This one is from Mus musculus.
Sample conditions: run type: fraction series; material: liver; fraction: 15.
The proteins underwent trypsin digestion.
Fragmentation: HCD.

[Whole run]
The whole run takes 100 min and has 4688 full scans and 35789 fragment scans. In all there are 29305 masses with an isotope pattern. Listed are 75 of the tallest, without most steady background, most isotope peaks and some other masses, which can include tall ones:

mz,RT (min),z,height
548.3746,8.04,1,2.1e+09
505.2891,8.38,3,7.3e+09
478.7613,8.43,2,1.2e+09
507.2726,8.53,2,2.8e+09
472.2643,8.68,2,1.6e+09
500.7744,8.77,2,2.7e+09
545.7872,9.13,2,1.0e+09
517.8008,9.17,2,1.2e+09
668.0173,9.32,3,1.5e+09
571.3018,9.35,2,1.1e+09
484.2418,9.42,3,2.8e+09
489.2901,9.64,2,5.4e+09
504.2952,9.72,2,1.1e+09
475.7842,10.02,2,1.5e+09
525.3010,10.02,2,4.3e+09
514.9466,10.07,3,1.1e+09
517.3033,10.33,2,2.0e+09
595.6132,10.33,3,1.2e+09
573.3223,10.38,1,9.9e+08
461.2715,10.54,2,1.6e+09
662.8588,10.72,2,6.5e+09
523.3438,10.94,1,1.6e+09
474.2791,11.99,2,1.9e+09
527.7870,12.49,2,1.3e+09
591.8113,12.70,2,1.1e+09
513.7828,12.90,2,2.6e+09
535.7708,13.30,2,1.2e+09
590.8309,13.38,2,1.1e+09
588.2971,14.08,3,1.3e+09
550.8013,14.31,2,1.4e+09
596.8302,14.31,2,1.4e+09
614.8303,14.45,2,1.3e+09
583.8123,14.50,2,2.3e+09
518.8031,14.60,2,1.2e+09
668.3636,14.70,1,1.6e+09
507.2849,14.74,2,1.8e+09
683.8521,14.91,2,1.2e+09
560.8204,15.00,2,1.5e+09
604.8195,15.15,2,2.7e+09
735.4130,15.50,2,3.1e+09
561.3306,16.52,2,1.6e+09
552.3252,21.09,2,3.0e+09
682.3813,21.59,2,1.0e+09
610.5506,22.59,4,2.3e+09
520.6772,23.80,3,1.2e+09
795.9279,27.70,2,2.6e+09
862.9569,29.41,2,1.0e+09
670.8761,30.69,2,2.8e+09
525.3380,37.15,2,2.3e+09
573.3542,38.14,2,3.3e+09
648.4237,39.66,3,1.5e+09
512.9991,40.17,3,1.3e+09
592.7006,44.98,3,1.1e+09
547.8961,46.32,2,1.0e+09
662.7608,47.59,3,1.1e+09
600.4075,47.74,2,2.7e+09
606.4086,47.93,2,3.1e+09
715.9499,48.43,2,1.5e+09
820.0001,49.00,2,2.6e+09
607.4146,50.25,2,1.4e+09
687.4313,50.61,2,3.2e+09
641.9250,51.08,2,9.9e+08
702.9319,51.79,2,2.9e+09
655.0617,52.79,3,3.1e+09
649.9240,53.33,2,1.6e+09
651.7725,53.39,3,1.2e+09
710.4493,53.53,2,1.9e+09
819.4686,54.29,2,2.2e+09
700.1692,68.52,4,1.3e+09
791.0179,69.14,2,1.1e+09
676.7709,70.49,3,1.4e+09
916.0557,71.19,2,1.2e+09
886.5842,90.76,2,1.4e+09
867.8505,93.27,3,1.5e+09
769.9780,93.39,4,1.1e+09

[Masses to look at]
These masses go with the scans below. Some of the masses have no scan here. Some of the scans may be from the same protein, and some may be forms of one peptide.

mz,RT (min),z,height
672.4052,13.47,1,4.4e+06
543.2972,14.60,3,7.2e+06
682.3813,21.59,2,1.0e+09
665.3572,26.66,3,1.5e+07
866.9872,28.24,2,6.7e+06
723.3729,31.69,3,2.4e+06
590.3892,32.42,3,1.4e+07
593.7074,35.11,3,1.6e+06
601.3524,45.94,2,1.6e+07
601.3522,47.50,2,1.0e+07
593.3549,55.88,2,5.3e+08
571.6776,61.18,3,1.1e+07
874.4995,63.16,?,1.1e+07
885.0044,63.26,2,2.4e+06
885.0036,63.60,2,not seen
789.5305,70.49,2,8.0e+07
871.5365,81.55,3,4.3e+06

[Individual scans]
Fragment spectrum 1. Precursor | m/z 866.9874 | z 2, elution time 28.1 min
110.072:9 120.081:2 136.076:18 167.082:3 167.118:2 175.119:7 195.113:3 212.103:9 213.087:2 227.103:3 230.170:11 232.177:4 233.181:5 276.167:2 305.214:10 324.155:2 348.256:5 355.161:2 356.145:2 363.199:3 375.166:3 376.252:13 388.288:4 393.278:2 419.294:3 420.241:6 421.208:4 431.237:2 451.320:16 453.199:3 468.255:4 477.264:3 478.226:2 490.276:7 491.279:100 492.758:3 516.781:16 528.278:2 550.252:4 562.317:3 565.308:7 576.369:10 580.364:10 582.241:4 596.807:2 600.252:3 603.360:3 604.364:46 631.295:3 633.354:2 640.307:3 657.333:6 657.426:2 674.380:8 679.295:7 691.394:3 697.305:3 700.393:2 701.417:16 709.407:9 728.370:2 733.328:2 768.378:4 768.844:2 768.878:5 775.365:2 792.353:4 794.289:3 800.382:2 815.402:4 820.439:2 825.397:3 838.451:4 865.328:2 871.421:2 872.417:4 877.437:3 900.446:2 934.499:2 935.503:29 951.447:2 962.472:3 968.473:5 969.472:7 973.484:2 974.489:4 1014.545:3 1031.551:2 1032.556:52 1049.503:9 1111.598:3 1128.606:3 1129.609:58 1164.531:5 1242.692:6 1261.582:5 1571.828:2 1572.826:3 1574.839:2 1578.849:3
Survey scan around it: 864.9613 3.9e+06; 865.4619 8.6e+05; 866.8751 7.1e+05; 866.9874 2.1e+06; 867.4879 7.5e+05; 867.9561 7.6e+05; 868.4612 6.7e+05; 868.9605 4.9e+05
Ion assignments:
- y_1 +K[TMTpro], 451.320
- y_2 +E, 580.364
- y_3 +E, 709.407
- y_4 +E, 838.451
- y_5 +P, 935.503
- y_5^2+, 468.255
- y_6 +P, 1032.556
- y_6^2+, 516.781
- y_7 +P, 1129.609
- y_7^2+, 565.308
- y_8 +L, 1242.692
- b_1 +[TMTpro]-A, 376.252
- b_2 +D, 491.279
- b_3 +L, 604.364
- b_4 +P, 701.417
- y_3-H2O, 691.394
- y_4-H2O, 820.439
- y_6-H2O, 1014.545
- y_7-H2O, 1111.598
- a_1, 348.256
- a_3, 576.369
- internal-PP-CO, 167.118
- internal-PP, 195.113
- internal-PE, 227.103
- internal-PPE, 324.155
- internal-PEE, 356.145
- internal-PPPE, 421.208
- internal-PPEE, 453.199
- internal-PPPEE, 550.252
- internal-PPEEE, 582.241
- internal-PPPEEE, 679.295
- cleaved tag, 305.214
Best candidate: [TMTpro]-ADLPPPEEEK[TMTpro] 0.99
Source protein: Evolutionarily conserved signaling intermediate in Toll pathway, mitochondrial (Ecsit, Q9QZH6)

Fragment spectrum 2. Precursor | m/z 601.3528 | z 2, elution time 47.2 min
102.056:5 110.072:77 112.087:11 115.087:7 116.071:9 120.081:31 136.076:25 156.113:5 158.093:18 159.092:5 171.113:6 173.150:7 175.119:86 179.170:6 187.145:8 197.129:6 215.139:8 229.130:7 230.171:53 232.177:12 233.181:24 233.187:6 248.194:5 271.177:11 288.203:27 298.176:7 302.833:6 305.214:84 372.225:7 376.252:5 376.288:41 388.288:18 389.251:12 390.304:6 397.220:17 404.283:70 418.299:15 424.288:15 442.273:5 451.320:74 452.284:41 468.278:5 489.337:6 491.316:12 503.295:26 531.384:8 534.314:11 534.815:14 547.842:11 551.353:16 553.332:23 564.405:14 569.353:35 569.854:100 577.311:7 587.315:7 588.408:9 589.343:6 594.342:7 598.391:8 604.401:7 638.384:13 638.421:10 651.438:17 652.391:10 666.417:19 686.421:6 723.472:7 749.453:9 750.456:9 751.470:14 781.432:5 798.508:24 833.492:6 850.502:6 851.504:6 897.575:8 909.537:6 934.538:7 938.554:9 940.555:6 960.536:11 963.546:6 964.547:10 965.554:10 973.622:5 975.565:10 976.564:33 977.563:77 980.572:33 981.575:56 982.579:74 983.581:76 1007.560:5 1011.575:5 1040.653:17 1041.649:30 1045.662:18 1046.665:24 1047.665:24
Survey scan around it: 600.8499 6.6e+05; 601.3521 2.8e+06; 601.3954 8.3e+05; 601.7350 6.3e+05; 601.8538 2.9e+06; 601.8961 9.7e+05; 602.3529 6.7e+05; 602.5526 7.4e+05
Ion assignments:
- y_1 +R, 175.119
- y_2 +L, 288.203
- y_3 +T, 389.251
- b_1 +[TMTpro]-F, 452.284
- b_2 +T, 553.332
- b_3 +L, 666.417
- y_1-NH3, 158.093
- y_2-NH3, 271.177
- y_3-NH3, 372.225
- y_6-CH4SO, 686.421
- b_4-CH4SO, 749.453
- b_5-CH4SO, 850.502
- a_1, 424.288
- a_3, 638.421
- parent-CH4SO^2+, 569.353
- imm. R-NH3, 112.087
- imm. F, 120.081
- cleaved tag, 305.214
- b_5-CH4SO M+1, 851.504
Best candidate: [TMTpro]-FTLM[Oxidation]TLR 0.98
Source protein: Cytochrome P450 2C29 (Cyp2c29, Q64458) (or a close relative)

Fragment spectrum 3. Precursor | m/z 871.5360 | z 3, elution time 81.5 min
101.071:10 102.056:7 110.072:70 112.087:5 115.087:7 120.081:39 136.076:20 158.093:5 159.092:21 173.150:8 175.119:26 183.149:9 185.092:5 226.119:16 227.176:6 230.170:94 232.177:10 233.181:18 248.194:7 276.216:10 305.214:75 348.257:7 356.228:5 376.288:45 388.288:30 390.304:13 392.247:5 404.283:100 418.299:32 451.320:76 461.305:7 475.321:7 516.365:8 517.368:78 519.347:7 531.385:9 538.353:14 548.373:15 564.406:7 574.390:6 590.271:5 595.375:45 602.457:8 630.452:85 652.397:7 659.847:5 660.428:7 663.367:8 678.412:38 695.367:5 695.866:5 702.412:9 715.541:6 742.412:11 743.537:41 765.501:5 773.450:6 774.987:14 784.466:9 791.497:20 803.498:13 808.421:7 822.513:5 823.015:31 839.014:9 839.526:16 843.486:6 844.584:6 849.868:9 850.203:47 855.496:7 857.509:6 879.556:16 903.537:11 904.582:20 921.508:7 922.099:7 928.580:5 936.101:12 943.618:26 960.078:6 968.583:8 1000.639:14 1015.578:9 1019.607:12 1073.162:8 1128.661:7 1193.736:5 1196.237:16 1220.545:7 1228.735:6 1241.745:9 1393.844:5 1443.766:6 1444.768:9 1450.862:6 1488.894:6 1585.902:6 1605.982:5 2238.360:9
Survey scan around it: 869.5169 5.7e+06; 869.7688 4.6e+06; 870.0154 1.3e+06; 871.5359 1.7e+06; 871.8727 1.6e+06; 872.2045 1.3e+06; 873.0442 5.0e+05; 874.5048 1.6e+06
Ion assignments:
- y_1 +K[TMTpro], 451.320
- y_2 +S, 538.353
- y_3 +G, 595.375
- y_4 +M[Oxidation], 742.412
- y_5 +L, 855.496
- y_6 +L, 968.583
- b_1 +[TMTpro]-V, 404.283
- b_2 +L, 517.368
- b_3 +L, 630.452
- b_4 +L, 743.537
- b_6 +EA, 943.618
- b_7 +G, 1000.639
- b_9^2+ +PK[TMTpro], 765.501
- b_10^2+ +D, 823.015
- b_11^2+ +L, 879.556
- b_12^2+ +L, 936.101
- y_4-CH4SO, 678.412
- y_5-CH4SO, 791.497
- y_6-CH4SO, 904.582
- y_7-CH4SO, 1019.607
- y_10-CH4SO, 1605.982
- a_1, 376.288
- a_3, 602.457
- a_4, 715.541
- parent-CH4SO^3+, 850.203
- internal-AGP, 226.119
- internal-GPK[TMTpro]D, 702.412
- imm. E, 102.056
- cleaved tag, 305.214
Best candidate: [TMTpro]-VLLLEAGPK[TMTpro]DLLM[Oxidation]GSK[TMTpro] 0.99
Source protein: Choline dehydrogenase, mitochondrial (Chdh, Q8BJ64)

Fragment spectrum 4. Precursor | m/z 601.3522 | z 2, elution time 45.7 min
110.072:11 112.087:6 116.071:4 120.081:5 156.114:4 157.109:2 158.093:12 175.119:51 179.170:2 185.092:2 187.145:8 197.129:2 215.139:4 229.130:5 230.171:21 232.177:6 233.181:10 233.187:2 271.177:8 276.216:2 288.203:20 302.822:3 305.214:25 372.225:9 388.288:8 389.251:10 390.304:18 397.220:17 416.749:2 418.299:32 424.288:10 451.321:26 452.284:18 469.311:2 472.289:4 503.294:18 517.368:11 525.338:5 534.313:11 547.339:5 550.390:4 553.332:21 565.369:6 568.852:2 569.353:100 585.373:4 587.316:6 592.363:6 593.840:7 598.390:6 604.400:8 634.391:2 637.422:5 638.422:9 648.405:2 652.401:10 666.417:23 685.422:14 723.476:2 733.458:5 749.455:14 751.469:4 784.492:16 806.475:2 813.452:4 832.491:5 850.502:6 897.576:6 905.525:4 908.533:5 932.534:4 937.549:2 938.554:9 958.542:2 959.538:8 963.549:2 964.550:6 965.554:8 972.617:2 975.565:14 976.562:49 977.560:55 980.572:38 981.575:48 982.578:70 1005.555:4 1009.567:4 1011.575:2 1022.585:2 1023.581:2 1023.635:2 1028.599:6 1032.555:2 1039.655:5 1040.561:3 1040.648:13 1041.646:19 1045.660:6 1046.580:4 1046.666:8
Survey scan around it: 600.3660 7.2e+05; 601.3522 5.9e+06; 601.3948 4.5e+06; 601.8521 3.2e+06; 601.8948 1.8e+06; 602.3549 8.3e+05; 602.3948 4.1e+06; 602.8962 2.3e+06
Same precursor as scan 2, but 2 min earlier. The peaks in common include scan 2's b_1, b_2, b_3, y_1, y_2 and y_3.
Ion assignments:
- y_1 +R, 175.119
- y_2 +L, 288.203
- y_3 +T, 389.251
- b_1 +[TMTpro]-F, 452.284
- b_2 +T, 553.332
- b_3 +L, 666.417
- b_4 +M[Oxidation], 813.452
- y_1-H2O, 157.109
- y_1-NH3, 158.093
- y_2-NH3, 271.177
- y_3-NH3, 372.225
- y_4-CH4SO, 472.289
- y_5-CH4SO, 585.373
- b_3-H2O, 648.405
- b_4-CH4SO, 749.455
- b_5-CH4SO, 850.502
- b_6-H2O, 1009.567
- a_1, 424.288
- a_2, 525.338
- a_3, 638.422
- parent-CH4SO^2+, 569.353
- imm. R-NH3, 112.087
- imm. F, 120.081
- cleaved tag, 305.214
Best candidate: [TMTpro]-FTLM[Oxidation]TLR 0.99
Source protein: Cytochrome P450 2C29 (Cyp2c29, Q64458) (or a close relative)

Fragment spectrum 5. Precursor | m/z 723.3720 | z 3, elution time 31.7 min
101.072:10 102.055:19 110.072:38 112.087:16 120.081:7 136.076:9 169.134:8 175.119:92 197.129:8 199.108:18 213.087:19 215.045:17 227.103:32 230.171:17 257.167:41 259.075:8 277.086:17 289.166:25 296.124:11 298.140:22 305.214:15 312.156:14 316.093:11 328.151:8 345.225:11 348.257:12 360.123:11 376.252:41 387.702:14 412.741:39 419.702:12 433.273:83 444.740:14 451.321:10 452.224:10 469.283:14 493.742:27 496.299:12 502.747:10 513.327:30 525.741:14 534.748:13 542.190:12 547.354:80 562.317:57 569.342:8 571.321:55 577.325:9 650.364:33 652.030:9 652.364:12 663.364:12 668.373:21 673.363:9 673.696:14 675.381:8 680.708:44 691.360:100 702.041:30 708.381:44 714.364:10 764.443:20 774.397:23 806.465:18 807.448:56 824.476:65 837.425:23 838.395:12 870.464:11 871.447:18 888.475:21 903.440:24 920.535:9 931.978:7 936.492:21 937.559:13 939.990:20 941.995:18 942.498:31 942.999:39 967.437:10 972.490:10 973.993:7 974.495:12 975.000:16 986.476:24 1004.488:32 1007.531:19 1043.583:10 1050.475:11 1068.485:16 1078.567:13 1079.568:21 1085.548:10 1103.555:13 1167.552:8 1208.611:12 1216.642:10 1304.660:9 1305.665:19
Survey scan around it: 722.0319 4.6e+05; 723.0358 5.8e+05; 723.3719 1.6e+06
Ion assignments:
- y_1 +R, 175.119
- y_4 +VM[Oxidation]R, 577.325
- y_4^2+, 289.166
- y_7 +PVD, 888.475
- y_7^2+, 444.740
- b_2 +[TMTpro]-GA, 433.273
- b_3 +E, 562.317
- b_4 +E, 691.360
- b_5 +M[Oxidation], 838.395
- b_6 +E, 967.437
- b_7 +T, 1068.485
- b_8 +V, 1167.552
- y_4-CH4SO, 513.327
- y_4-CH4SO^2+, 257.167
- y_6-NH3, 774.397
- y_6-NH3^2+, 387.702
- y_7-CH4SO, 824.476
- y_7-H2O, 870.464
- y_7-NH3, 871.447
- y_7-CH4SO^2+, 412.741
- y_8-CH4SO, 937.559
- b_6-CH4SO, 903.440
- b_7-CH4SO, 1004.488
- b_7-H2O, 1050.475
- b_8-CH4SO, 1103.555
- b_9-CH4SO, 1216.642
- a_4, 663.364
- parent-CH4SO^3+, 702.041
- internal-PVD, 312.156
- internal-PVDVM[Oxidation]R, 714.364
- imm. E, 102.055
- imm. R-NH3, 112.087
- cleaved tag, 305.214
Best candidate: [TMTpro]-GAEEM[Oxidation]ETVIPVDVM[Oxidation]RR 0.99
Source protein: Parkinson disease protein 7 homolog (Park7, Q99LX0)

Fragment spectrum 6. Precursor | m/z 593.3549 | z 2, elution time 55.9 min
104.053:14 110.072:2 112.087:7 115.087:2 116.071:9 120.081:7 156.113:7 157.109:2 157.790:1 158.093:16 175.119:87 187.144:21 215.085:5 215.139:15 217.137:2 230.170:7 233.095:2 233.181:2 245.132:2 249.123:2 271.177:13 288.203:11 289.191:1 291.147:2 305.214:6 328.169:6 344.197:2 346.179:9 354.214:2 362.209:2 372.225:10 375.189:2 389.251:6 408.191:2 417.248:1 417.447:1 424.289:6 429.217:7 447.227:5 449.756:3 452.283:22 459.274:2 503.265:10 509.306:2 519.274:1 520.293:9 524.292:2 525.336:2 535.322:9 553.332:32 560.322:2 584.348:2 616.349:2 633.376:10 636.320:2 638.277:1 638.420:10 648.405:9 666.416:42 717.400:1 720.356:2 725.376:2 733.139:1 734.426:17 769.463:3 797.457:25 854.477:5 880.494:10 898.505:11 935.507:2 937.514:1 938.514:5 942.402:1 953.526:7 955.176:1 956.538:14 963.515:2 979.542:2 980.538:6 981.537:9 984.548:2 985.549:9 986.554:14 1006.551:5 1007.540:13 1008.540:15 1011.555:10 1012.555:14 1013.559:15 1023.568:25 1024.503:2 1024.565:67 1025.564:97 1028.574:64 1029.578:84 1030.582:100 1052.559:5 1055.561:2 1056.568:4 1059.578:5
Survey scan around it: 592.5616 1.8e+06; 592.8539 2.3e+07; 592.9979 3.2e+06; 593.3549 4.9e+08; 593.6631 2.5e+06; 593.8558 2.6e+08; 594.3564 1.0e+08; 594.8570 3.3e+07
Relative to scan 4, this peptide measures about 15.99 Da lighter. Shared peaks include that scan's b_1, b_2, b_3, y_1, y_2 and y_3. Shifted by that mass: scan 4's b_4 to 797.457.
Ion assignments:
- y_1 +R, 175.119
- y_2 +L, 288.203
- y_3 +T, 389.251
- y_4 +M, 520.293
- y_5 +L, 633.376
- y_6 +T, 734.426
- b_1 +[TMTpro]-F, 452.283
- b_2 +T, 553.332
- b_3 +L, 666.416
- b_4 +M, 797.457
- b_5 +T, 898.505
- y_1-H2O, 157.109
- y_1-NH3, 158.093
- y_2-NH3, 271.177
- y_3-NH3, 372.225
- y_4-NH3, 503.265
- y_5-NH3, 616.349
- y_6-NH3, 717.400
- b_2-H2O, 535.322
- b_3-H2O, 648.405
- b_5-H2O, 880.494
- a_1, 424.289
- a_2, 525.336
- a_3, 638.420
- a_4, 769.463
- parent-H2O^2+, 584.348
- internal-TLM-H2O, 328.169
- internal-TLM, 346.179
- internal-TLMT, 447.227
- imm. M, 104.053
- imm. R-NH3, 112.087
- imm. F, 120.081
- cleaved tag, 305.214
Best candidate: [TMTpro]-FTLMTLR 0.99
Source protein: Cytochrome P450 2C29 (Cyp2c29, Q64458) (or a close relative)

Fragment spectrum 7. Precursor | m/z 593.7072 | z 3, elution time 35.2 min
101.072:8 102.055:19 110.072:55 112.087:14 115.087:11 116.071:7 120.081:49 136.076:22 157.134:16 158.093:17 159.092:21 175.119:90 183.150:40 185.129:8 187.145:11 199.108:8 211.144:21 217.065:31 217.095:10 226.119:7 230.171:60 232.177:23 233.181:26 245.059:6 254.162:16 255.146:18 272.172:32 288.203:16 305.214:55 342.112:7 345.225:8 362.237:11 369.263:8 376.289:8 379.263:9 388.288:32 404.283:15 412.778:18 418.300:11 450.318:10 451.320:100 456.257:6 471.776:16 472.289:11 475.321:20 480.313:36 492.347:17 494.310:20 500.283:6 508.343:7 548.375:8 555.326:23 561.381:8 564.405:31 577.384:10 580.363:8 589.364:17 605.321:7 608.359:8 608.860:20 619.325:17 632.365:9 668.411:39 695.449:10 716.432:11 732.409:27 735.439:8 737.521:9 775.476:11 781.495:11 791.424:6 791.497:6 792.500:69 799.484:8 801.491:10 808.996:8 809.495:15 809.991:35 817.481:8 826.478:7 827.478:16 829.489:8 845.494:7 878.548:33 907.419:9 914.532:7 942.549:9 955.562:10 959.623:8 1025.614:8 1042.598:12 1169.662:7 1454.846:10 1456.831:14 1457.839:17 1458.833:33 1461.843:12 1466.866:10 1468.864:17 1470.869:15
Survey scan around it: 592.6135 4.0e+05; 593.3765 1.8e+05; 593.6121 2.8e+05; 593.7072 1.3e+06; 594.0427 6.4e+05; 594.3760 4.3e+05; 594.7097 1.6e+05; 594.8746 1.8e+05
Ion assignments:
- y_1 +K[TMTpro], 451.320
- y_2 +L, 564.405
- y_3 +M, 695.449
- y_4 +P, 792.500
- y_5 +Y, 955.562
- y_6 +S, 1042.598
- b_1 +[TMTpro]-K[TMTpro], 737.521
- b_1^2+, 369.263
- b_2^2+ +S, 412.778
- b_3^2+ +Y, 494.310
- b_5^2+ +PM, 608.359
- y_4-NH3, 775.476
- a_3, 959.623
- imm. Y, 136.076
- cleaved tag, 305.214
Best candidate: [TMTpro]-K[TMTpro]SYPMLK[TMTpro] 0.99
Source protein: Evolutionarily conserved signaling intermediate in Toll pathway, mitochondrial (Ecsit, Q9QZH6)

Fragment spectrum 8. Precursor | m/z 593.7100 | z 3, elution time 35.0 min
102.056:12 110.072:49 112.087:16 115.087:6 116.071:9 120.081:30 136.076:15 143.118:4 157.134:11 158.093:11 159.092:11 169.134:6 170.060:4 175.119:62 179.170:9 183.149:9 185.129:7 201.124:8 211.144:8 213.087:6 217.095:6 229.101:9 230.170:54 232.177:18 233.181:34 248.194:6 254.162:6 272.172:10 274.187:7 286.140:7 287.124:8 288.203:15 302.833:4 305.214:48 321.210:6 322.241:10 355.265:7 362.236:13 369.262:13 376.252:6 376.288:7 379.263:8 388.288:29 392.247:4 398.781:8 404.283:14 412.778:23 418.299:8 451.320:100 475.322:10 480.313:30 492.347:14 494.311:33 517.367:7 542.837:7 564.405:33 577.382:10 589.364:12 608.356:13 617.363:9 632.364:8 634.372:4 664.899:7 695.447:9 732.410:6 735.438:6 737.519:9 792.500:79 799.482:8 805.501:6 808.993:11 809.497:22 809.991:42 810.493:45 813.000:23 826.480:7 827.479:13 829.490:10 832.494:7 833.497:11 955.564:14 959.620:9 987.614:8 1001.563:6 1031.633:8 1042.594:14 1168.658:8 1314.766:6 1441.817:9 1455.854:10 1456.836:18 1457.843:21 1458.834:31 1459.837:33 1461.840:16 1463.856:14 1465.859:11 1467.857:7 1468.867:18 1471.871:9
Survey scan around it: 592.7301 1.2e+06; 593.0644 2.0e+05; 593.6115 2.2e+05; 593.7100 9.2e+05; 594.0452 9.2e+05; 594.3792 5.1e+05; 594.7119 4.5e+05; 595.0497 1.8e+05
The same precursor as scan 7 and at about the same time. Recurring here: scan 7's b_3^2+, b_5^2+, y_1, y_2, y_3, y_4, y_5 and y_6.
Ion assignments:
- y_1 +K[TMTpro], 451.320
- y_2 +L, 564.405
- y_3 +M, 695.447
- y_4 +P, 792.500
- y_5 +Y, 955.564
- y_6 +S, 1042.594
- b_1 +[TMTpro]-K[TMTpro], 737.519
- b_1^2+, 369.262
- b_2^2+ +S, 412.778
- b_3 +Y, 987.614
- b_3^2+, 494.311
- b_4^2+ +P, 542.837
- b_5^2+ +M, 608.356
- b_6^2+ +L, 664.899
- a_3, 959.620
- imm. Y, 136.076
- cleaved tag, 305.214
Best candidate: [TMTpro]-K[TMTpro]SYPMLK[TMTpro] 0.99
Source protein: Evolutionarily conserved signaling intermediate in Toll pathway, mitochondrial (Ecsit, Q9QZH6)

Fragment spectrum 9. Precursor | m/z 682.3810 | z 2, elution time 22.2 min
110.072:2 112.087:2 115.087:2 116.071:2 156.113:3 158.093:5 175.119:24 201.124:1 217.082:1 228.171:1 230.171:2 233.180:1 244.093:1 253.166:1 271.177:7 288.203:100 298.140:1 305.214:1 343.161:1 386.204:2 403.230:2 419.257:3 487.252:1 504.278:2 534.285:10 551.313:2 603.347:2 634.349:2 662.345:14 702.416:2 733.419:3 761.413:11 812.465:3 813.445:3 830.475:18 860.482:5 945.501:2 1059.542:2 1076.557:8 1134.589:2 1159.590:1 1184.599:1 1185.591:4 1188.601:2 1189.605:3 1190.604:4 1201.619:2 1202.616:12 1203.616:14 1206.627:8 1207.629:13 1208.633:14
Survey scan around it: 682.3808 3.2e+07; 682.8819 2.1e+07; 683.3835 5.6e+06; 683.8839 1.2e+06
Ion assignments:
- y_1 +R, 175.119
- y_2 +L, 288.203
- y_3 +D, 403.230
- y_4 +T, 504.278
- y_5 +V, 603.347
- y_6 +V, 702.416
- y_7 +Q, 830.475
- y_8 +D, 945.501
- b_1 +[TMTpro]-N, 419.257
- b_2 +D, 534.285
- b_3 +Q, 662.345
- b_4 +V, 761.413
- b_5 +V, 860.482
- b_7 +TD, 1076.557
- y_1-NH3, 158.093
- y_2-NH3, 271.177
- y_3-NH3, 386.204
- y_4-NH3, 487.252
- y_7-H2O, 812.465
- y_7-NH3, 813.445
- a_3, 634.349
- a_4, 733.419
- internal-VT, 201.124
- internal-TD, 217.082
- internal-DQ, 244.093
- internal-DQV, 343.161
- imm. R-NH3, 112.087
- cleaved tag, 305.214
Best candidate: [TMTpro]-NDQVVTDLR 0.99
Source protein: Argininosuccinate lyase (Asl, Q91YI0)

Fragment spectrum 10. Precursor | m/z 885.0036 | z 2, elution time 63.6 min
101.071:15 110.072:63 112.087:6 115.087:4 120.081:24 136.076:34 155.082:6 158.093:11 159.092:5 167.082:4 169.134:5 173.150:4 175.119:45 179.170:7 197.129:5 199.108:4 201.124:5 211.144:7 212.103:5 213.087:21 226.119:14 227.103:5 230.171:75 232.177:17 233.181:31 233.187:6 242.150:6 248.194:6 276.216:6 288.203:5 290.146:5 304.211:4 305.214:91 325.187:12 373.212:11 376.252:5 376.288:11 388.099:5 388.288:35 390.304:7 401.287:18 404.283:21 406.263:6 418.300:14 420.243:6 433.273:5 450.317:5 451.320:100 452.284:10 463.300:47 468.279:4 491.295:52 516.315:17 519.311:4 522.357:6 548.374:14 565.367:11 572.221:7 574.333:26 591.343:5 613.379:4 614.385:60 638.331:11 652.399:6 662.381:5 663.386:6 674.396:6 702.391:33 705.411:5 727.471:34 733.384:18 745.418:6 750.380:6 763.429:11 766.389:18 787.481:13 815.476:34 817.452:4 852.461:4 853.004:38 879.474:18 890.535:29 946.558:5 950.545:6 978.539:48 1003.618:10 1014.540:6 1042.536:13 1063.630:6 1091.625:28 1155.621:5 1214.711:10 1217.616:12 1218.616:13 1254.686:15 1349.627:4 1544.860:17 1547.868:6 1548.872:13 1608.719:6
Ion assignments:
- y_1 +K[TMTpro], 451.320
- y_2 +Y, 614.385
- y_3 +I, 727.471
- y_4 +Y, 890.535
- y_5 +L, 1003.618
- b_1 +[TMTpro]-W, 491.295
- b_2 +M[Oxidation], 638.331
- b_3 +Q, 766.389
- b_4 +L, 879.474
- b_5 +Y, 1042.536
- b_6 +I, 1155.621
- y_7-CH4SO, 1214.711
- b_2-CH4SO, 574.333
- b_3-CH4SO, 702.391
- b_4-CH4SO, 815.476
- b_5-CH4SO, 978.539
- b_6-CH4SO, 1091.625
- b_7-CH4SO, 1254.686
- a_1, 463.300
- a_5, 1014.540
- parent-CH4SO^2+, 853.004
- imm. Q, 101.071
- imm. Y, 136.076
- imm. W, 159.092
- cleaved tag, 305.214
Best candidate: [TMTpro]-WM[Oxidation]QLYIYK[TMTpro] 0.99
Source protein: 2-Hydroxyacid oxidase 1 (Hao1, Q9WU19)

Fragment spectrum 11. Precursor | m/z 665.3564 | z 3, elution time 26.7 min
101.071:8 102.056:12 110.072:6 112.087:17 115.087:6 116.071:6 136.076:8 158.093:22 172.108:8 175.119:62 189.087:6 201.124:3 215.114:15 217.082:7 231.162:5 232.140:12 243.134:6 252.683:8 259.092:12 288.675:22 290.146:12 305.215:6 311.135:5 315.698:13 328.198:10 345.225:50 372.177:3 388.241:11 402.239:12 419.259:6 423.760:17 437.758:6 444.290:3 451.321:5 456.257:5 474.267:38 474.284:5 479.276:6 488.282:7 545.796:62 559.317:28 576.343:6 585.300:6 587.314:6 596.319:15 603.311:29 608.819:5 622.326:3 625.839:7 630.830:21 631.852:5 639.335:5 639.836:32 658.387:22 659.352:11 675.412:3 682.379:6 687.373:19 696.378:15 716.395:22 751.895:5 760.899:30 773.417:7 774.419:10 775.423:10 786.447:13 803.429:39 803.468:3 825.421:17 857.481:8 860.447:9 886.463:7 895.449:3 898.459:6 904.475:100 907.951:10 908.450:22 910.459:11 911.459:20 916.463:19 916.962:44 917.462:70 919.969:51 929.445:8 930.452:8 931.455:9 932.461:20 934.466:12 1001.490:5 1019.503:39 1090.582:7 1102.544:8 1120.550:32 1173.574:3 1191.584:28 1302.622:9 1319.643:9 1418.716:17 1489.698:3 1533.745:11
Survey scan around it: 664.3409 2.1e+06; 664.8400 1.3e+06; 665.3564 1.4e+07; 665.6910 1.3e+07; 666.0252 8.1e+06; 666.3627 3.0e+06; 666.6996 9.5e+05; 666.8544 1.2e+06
Ion assignments:
- y_1 +R, 175.119
- y_2 +G, 232.140
- y_3 +L, 345.225
- y_4 +E, 474.267
- y_5 +E, 603.311
- y_6 +I, 716.395
- y_7 +S, 803.429
- y_8 +T, 904.475
- y_9 +D, 1019.503
- y_10 +T, 1120.550
- y_11 +A, 1191.584
- y_12 +Q, 1319.643
- y_13 +V, 1418.716
- y_14 +D, 1533.745
- b_1^2+ +[TMTpro]-R, 231.162
- b_2 +D, 576.343
- b_2^2+, 288.675
- b_3 +V, 675.412
- b_4 +Q, 803.468
- b_4^2+, 402.239
- b_5^2+ +A, 437.758
- b_6^2+ +T, 488.282
- b_7 +D, 1090.582
- b_7^2+, 545.796
- b_8^2+ +T, 596.319
- b_9^2+ +S, 639.836
- b_10^2+ +I, 696.378
- b_11^2+ +E, 760.899
- b_12^2+ +E, 825.421
- y_1-NH3, 158.093
- y_2-NH3, 215.114
- y_3-NH3, 328.198
- y_4-H2O, 456.257
- y_5-H2O, 585.300
- y_8-H2O, 886.463
- y_9-H2O, 1001.490
- y_10-H2O, 1102.544
- y_11-H2O, 1173.574
- y_12-NH3, 1302.622
- b_2-NH3, 559.317
- b_3-NH3, 658.387
- b_4-NH3, 786.447
- b_5-NH3, 857.481
- b_6-H2O^2+, 479.276
- b_8-H2O^2+, 587.314
- b_9-H2O^2+, 630.830
- b_10-H2O^2+, 687.373
- b_11-H2O^2+, 751.895
- parent-H2O^3+, 659.352
- internal-TS, 189.087
- internal-SI, 201.124
- internal-TD, 217.082
- internal-IE, 243.134
- internal-EE, 259.092
- internal-IEE, 372.177
- imm. Q, 101.071
- imm. E, 102.056
- imm. R-NH3, 112.087
- cleaved tag, 305.215
Best candidate: [TMTpro]-RDVQATDTSIEELGR 0.99
Source protein: Stomatin-like protein 2, mitochondrial (Stoml2, Q99JB2)

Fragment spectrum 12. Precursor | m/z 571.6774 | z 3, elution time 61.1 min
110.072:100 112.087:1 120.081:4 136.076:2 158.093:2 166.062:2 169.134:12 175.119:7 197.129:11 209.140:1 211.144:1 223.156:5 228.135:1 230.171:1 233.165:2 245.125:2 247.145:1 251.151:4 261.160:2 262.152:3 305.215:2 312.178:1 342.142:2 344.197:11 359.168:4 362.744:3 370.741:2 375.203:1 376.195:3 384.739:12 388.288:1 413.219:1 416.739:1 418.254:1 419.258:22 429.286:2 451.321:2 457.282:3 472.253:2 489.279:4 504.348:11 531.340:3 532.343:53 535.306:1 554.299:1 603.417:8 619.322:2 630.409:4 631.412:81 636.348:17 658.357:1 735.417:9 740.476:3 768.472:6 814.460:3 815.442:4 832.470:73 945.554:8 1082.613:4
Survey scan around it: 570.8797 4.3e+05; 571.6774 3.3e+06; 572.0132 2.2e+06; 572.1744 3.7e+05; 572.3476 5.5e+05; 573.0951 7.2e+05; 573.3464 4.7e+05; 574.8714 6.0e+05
Ion assignments:
- y_1 +R, 175.119
- y_2 +S, 262.152
- y_3 +N, 376.195
- y_4 +L, 489.279
- y_5 +F, 636.348
- y_6 +V, 735.417
- y_7 +P, 832.470
- y_7^2+, 416.739
- y_8 +L, 945.554
- y_9 +H, 1082.613
- b_1 +[TMTpro]-N, 419.258
- b_2 +I, 532.343
- b_3 +V, 631.412
- b_4 +H, 768.472
- b_4^2+, 384.739
- y_1-NH3, 158.093
- y_2-NH3, 245.125
- y_3-NH3, 359.168
- y_4-NH3, 472.253
- y_5-NH3, 619.322
- y_7-H2O, 814.460
- y_7-NH3, 815.442
- a_2, 504.348
- a_3, 603.417
- a_4, 740.476
- internal-PV-CO, 169.134
- internal-PV, 197.129
- internal-LP, 211.144
- internal-HL-CO, 223.156
- internal-LN, 228.135
- internal-FL-CO, 233.165
- internal-VF, 247.145
- internal-HL, 251.151
- internal-FL, 261.160
- internal-PVF, 344.197
- internal-FLN, 375.203
- internal-LPVF, 457.282
- internal-PVFLNS, 658.357
- imm. H, 110.072
- imm. R-NH3, 112.087
- imm. F, 120.081
- cleaved tag, 305.215
Best candidate: [TMTpro]-NIVHLPVFLNSR 0.99
Source protein: Kinase D-interacting substrate of 220 kDa (Kidins220, E9Q9B7)

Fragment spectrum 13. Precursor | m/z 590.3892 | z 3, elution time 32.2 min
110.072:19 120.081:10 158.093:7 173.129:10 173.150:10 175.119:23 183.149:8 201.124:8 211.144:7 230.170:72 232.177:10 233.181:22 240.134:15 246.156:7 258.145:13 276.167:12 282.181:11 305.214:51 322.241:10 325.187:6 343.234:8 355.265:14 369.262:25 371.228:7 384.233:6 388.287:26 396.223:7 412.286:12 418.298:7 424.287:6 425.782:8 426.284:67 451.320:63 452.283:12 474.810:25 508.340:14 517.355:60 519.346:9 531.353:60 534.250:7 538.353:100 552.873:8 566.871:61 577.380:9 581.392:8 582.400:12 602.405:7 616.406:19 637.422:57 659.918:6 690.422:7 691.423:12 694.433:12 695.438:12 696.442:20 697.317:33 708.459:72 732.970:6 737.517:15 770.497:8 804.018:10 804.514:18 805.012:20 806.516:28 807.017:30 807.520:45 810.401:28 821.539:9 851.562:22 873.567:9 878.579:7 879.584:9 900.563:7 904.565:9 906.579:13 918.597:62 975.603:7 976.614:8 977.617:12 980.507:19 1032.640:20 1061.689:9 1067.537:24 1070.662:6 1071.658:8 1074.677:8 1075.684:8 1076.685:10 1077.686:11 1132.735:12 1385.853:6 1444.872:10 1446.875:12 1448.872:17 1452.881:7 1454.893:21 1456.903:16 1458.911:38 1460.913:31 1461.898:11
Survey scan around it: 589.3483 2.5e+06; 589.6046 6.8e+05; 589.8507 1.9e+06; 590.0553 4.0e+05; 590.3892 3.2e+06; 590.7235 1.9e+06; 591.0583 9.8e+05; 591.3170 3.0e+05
Ion assignments:
- y_1 +K[TMTpro], 451.320
- y_2 +S, 538.353
- y_3 +V, 637.422
- y_4 +A, 708.459
- y_5 +L, 821.539
- y_6 +P, 918.597
- y_7 +N, 1032.640
- b_1 +[TMTpro]-K[TMTpro], 737.517
- b_1^2+, 369.262
- b_2 +N, 851.562
- b_2^2+, 426.284
- b_3^2+ +P, 474.810
- b_4 +L, 1061.689
- b_4^2+, 531.353
- b_5 +A, 1132.735
- b_5^2+, 566.871
- b_6^2+ +V, 616.406
- b_7^2+ +S, 659.918
- y_5-NH3, 804.514
- internal-AVS-H2O, 240.134
- internal-AVS, 258.145
- internal-PLA, 282.181
- internal-NPL, 325.187
- internal-LAVS, 371.228
- internal-NPLA, 396.223
- cleaved tag, 305.214
Best candidate: [TMTpro]-K[TMTpro]NPLAVSK[TMTpro] 0.99
Source protein: 2-Hydroxyacid oxidase 1 (Hao1, Q9WU19)

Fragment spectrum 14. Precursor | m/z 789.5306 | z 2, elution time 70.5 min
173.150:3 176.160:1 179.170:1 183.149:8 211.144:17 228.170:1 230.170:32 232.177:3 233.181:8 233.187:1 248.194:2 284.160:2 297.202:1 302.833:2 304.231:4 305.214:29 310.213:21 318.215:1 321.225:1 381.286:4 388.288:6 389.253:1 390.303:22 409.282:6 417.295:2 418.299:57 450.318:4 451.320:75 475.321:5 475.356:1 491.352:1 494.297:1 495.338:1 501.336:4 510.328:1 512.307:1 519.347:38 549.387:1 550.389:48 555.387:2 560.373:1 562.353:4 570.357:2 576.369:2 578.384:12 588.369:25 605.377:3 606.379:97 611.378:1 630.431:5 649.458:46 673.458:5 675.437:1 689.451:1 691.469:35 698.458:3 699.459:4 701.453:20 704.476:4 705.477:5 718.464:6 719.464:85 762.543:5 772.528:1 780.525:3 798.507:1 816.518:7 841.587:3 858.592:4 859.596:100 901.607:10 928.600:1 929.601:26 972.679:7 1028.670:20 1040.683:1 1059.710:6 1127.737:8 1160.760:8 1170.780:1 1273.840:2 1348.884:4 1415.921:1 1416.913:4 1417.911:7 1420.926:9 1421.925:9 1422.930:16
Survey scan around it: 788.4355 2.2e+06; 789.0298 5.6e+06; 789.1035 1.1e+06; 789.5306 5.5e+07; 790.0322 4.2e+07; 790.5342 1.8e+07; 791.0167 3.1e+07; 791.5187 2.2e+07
Ion assignments:
- y_1 +K[TMTpro], 451.320
- y_2 +V, 550.389
- y_3 +V, 649.458
- y_4 +I, 762.543
- y_5 +P, 859.596
- y_6 +L, 972.679
- y_7 +S, 1059.710
- y_8 +T, 1160.760
- b_1 +[TMTpro]-L, 418.299
- b_2 +T, 519.347
- b_3 +S, 606.379
- b_4 +L, 719.464
- b_5 +P, 816.518
- b_6 +I, 929.601
- b_7 +V, 1028.670
- b_8 +V, 1127.737
- b_2-H2O, 501.336
- b_3-H2O, 588.369
- b_4-H2O, 701.453
- b_5-H2O, 798.507
- a_1, 390.303
- a_2, 491.352
- a_3, 578.384
- a_4, 691.469
- a_6, 901.607
- parent-H2O^2+, 780.525
- internal-LP-CO, 183.149
- internal-LP, 211.144
- internal-PIV, 310.213
- internal-PIVV, 409.282
- cleaved tag, 305.214
Best candidate: [TMTpro]-LTSLPIVVK[TMTpro] 0.99
Source protein: 2-Hydroxyacid oxidase 1 (Hao1, Q9WU19)

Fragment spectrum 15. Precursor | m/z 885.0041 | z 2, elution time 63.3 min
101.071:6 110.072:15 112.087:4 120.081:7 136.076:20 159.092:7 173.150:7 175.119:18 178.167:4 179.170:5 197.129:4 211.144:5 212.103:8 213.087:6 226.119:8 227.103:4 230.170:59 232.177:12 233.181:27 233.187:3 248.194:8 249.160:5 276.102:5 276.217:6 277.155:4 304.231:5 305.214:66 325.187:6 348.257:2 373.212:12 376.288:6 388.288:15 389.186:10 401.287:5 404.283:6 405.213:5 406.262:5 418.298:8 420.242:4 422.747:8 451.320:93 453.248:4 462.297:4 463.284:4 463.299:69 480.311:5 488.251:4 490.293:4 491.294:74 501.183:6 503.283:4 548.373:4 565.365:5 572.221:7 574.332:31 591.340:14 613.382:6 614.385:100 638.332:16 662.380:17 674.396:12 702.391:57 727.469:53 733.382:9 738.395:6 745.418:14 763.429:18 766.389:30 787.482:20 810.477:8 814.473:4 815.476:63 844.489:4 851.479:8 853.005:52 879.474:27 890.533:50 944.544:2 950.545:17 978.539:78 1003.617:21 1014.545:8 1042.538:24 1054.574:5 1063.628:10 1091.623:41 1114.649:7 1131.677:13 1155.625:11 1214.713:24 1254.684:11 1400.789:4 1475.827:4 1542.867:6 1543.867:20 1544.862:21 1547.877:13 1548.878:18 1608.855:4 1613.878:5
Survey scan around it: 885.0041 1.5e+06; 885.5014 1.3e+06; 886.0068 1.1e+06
The same precursor as scan 10 and at about the same time. The peaks in common include scan 10's b_4, b_5, b_6, y_1, y_2, y_3, y_4 and y_5.
Ion assignments:
- y_1 +K[TMTpro], 451.320
- y_2 +Y, 614.385
- y_3 +I, 727.469
- y_4 +Y, 890.533
- y_5 +L, 1003.617
- y_6 +Q, 1131.677
- b_1 +[TMTpro]-W, 491.294
- b_2 +M[Oxidation], 638.332
- b_3 +Q, 766.389
- b_4 +L, 879.474
- b_5 +Y, 1042.538
- b_6 +I, 1155.625
- y_6-NH3, 1114.649
- y_7-CH4SO, 1214.713
- b_2-CH4SO, 574.332
- b_3-CH4SO, 702.391
- b_4-CH4SO, 815.476
- b_5-CH4SO, 978.539
- b_6-CH4SO, 1091.623
- b_7-CH4SO, 1254.684
- a_1, 463.299
- a_3, 738.395
- a_4, 851.479
- a_5, 1014.545
- parent-CH4SO^2+, 853.005
- internal-M[Oxidation]QL, 389.186
- internal-QLY, 405.213
- imm. Q, 101.071
- imm. Y, 136.076
- imm. W, 159.092
- cleaved tag, 305.214
Best candidate: [TMTpro]-WM[Oxidation]QLYIYK[TMTpro] 0.99
Source protein: 2-Hydroxyacid oxidase 1 (Hao1, Q9WU19)

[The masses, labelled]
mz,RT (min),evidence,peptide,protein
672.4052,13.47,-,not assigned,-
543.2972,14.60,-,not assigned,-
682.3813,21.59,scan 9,[TMTpro]-NDQVVTDLR,Asl
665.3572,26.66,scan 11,[TMTpro]-RDVQATDTSIEELGR,Stoml2
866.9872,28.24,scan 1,[TMTpro]-ADLPPPEEEK[TMTpro],Ecsit
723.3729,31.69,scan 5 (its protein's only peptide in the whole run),[TMTpro]-GAEEM[Oxidation]ETVIPVDVM[Oxidation]RR,Park7 (rests on one peptide)
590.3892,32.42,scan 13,[TMTpro]-K[TMTpro]NPLAVSK[TMTpro],Hao1
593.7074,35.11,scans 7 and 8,[TMTpro]-K[TMTpro]SYPMLK[TMTpro],Ecsit
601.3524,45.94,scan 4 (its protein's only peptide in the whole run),[TMTpro]-FTLM[Oxidation]TLR,Cyp2c29 (or a close relative) (rests on one peptide)
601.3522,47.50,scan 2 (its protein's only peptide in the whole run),[TMTpro]-FTLM[Oxidation]TLR,Cyp2c29 (or a close relative) (rests on one peptide)
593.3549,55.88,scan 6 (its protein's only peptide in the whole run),[TMTpro]-FTLMTLR,Cyp2c29 (or a close relative) (rests on one peptide)
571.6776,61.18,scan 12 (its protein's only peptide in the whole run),[TMTpro]-NIVHLPVFLNSR,Kidins220 (rests on one peptide)
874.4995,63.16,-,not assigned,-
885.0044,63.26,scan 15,[TMTpro]-WM[Oxidation]QLYIYK[TMTpro],Hao1
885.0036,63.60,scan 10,[TMTpro]-WM[Oxidation]QLYIYK[TMTpro],Hao1
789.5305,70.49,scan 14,[TMTpro]-LTSLPIVVK[TMTpro],Hao1
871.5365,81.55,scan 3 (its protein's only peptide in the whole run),[TMTpro]-VLLLEAGPK[TMTpro]DLLM[Oxidation]GSK[TMTpro],Chdh (rests on one peptide)

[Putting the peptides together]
- Scans 1, 7 and 8: 2 peptides of Evolutionarily conserved signaling intermediate in Toll pathway, mitochondrial (Ecsit, Q9QZH6). These scans cover residues 190-196 and 307-316 of its 435 residues.
- Scans 10, 13, 14 and 15: 3 peptides of 2-Hydroxyacid oxidase 1 (Hao1, Q9WU19). These scans cover residues 128-135, 228-236 and 362-369 of its 370 residues.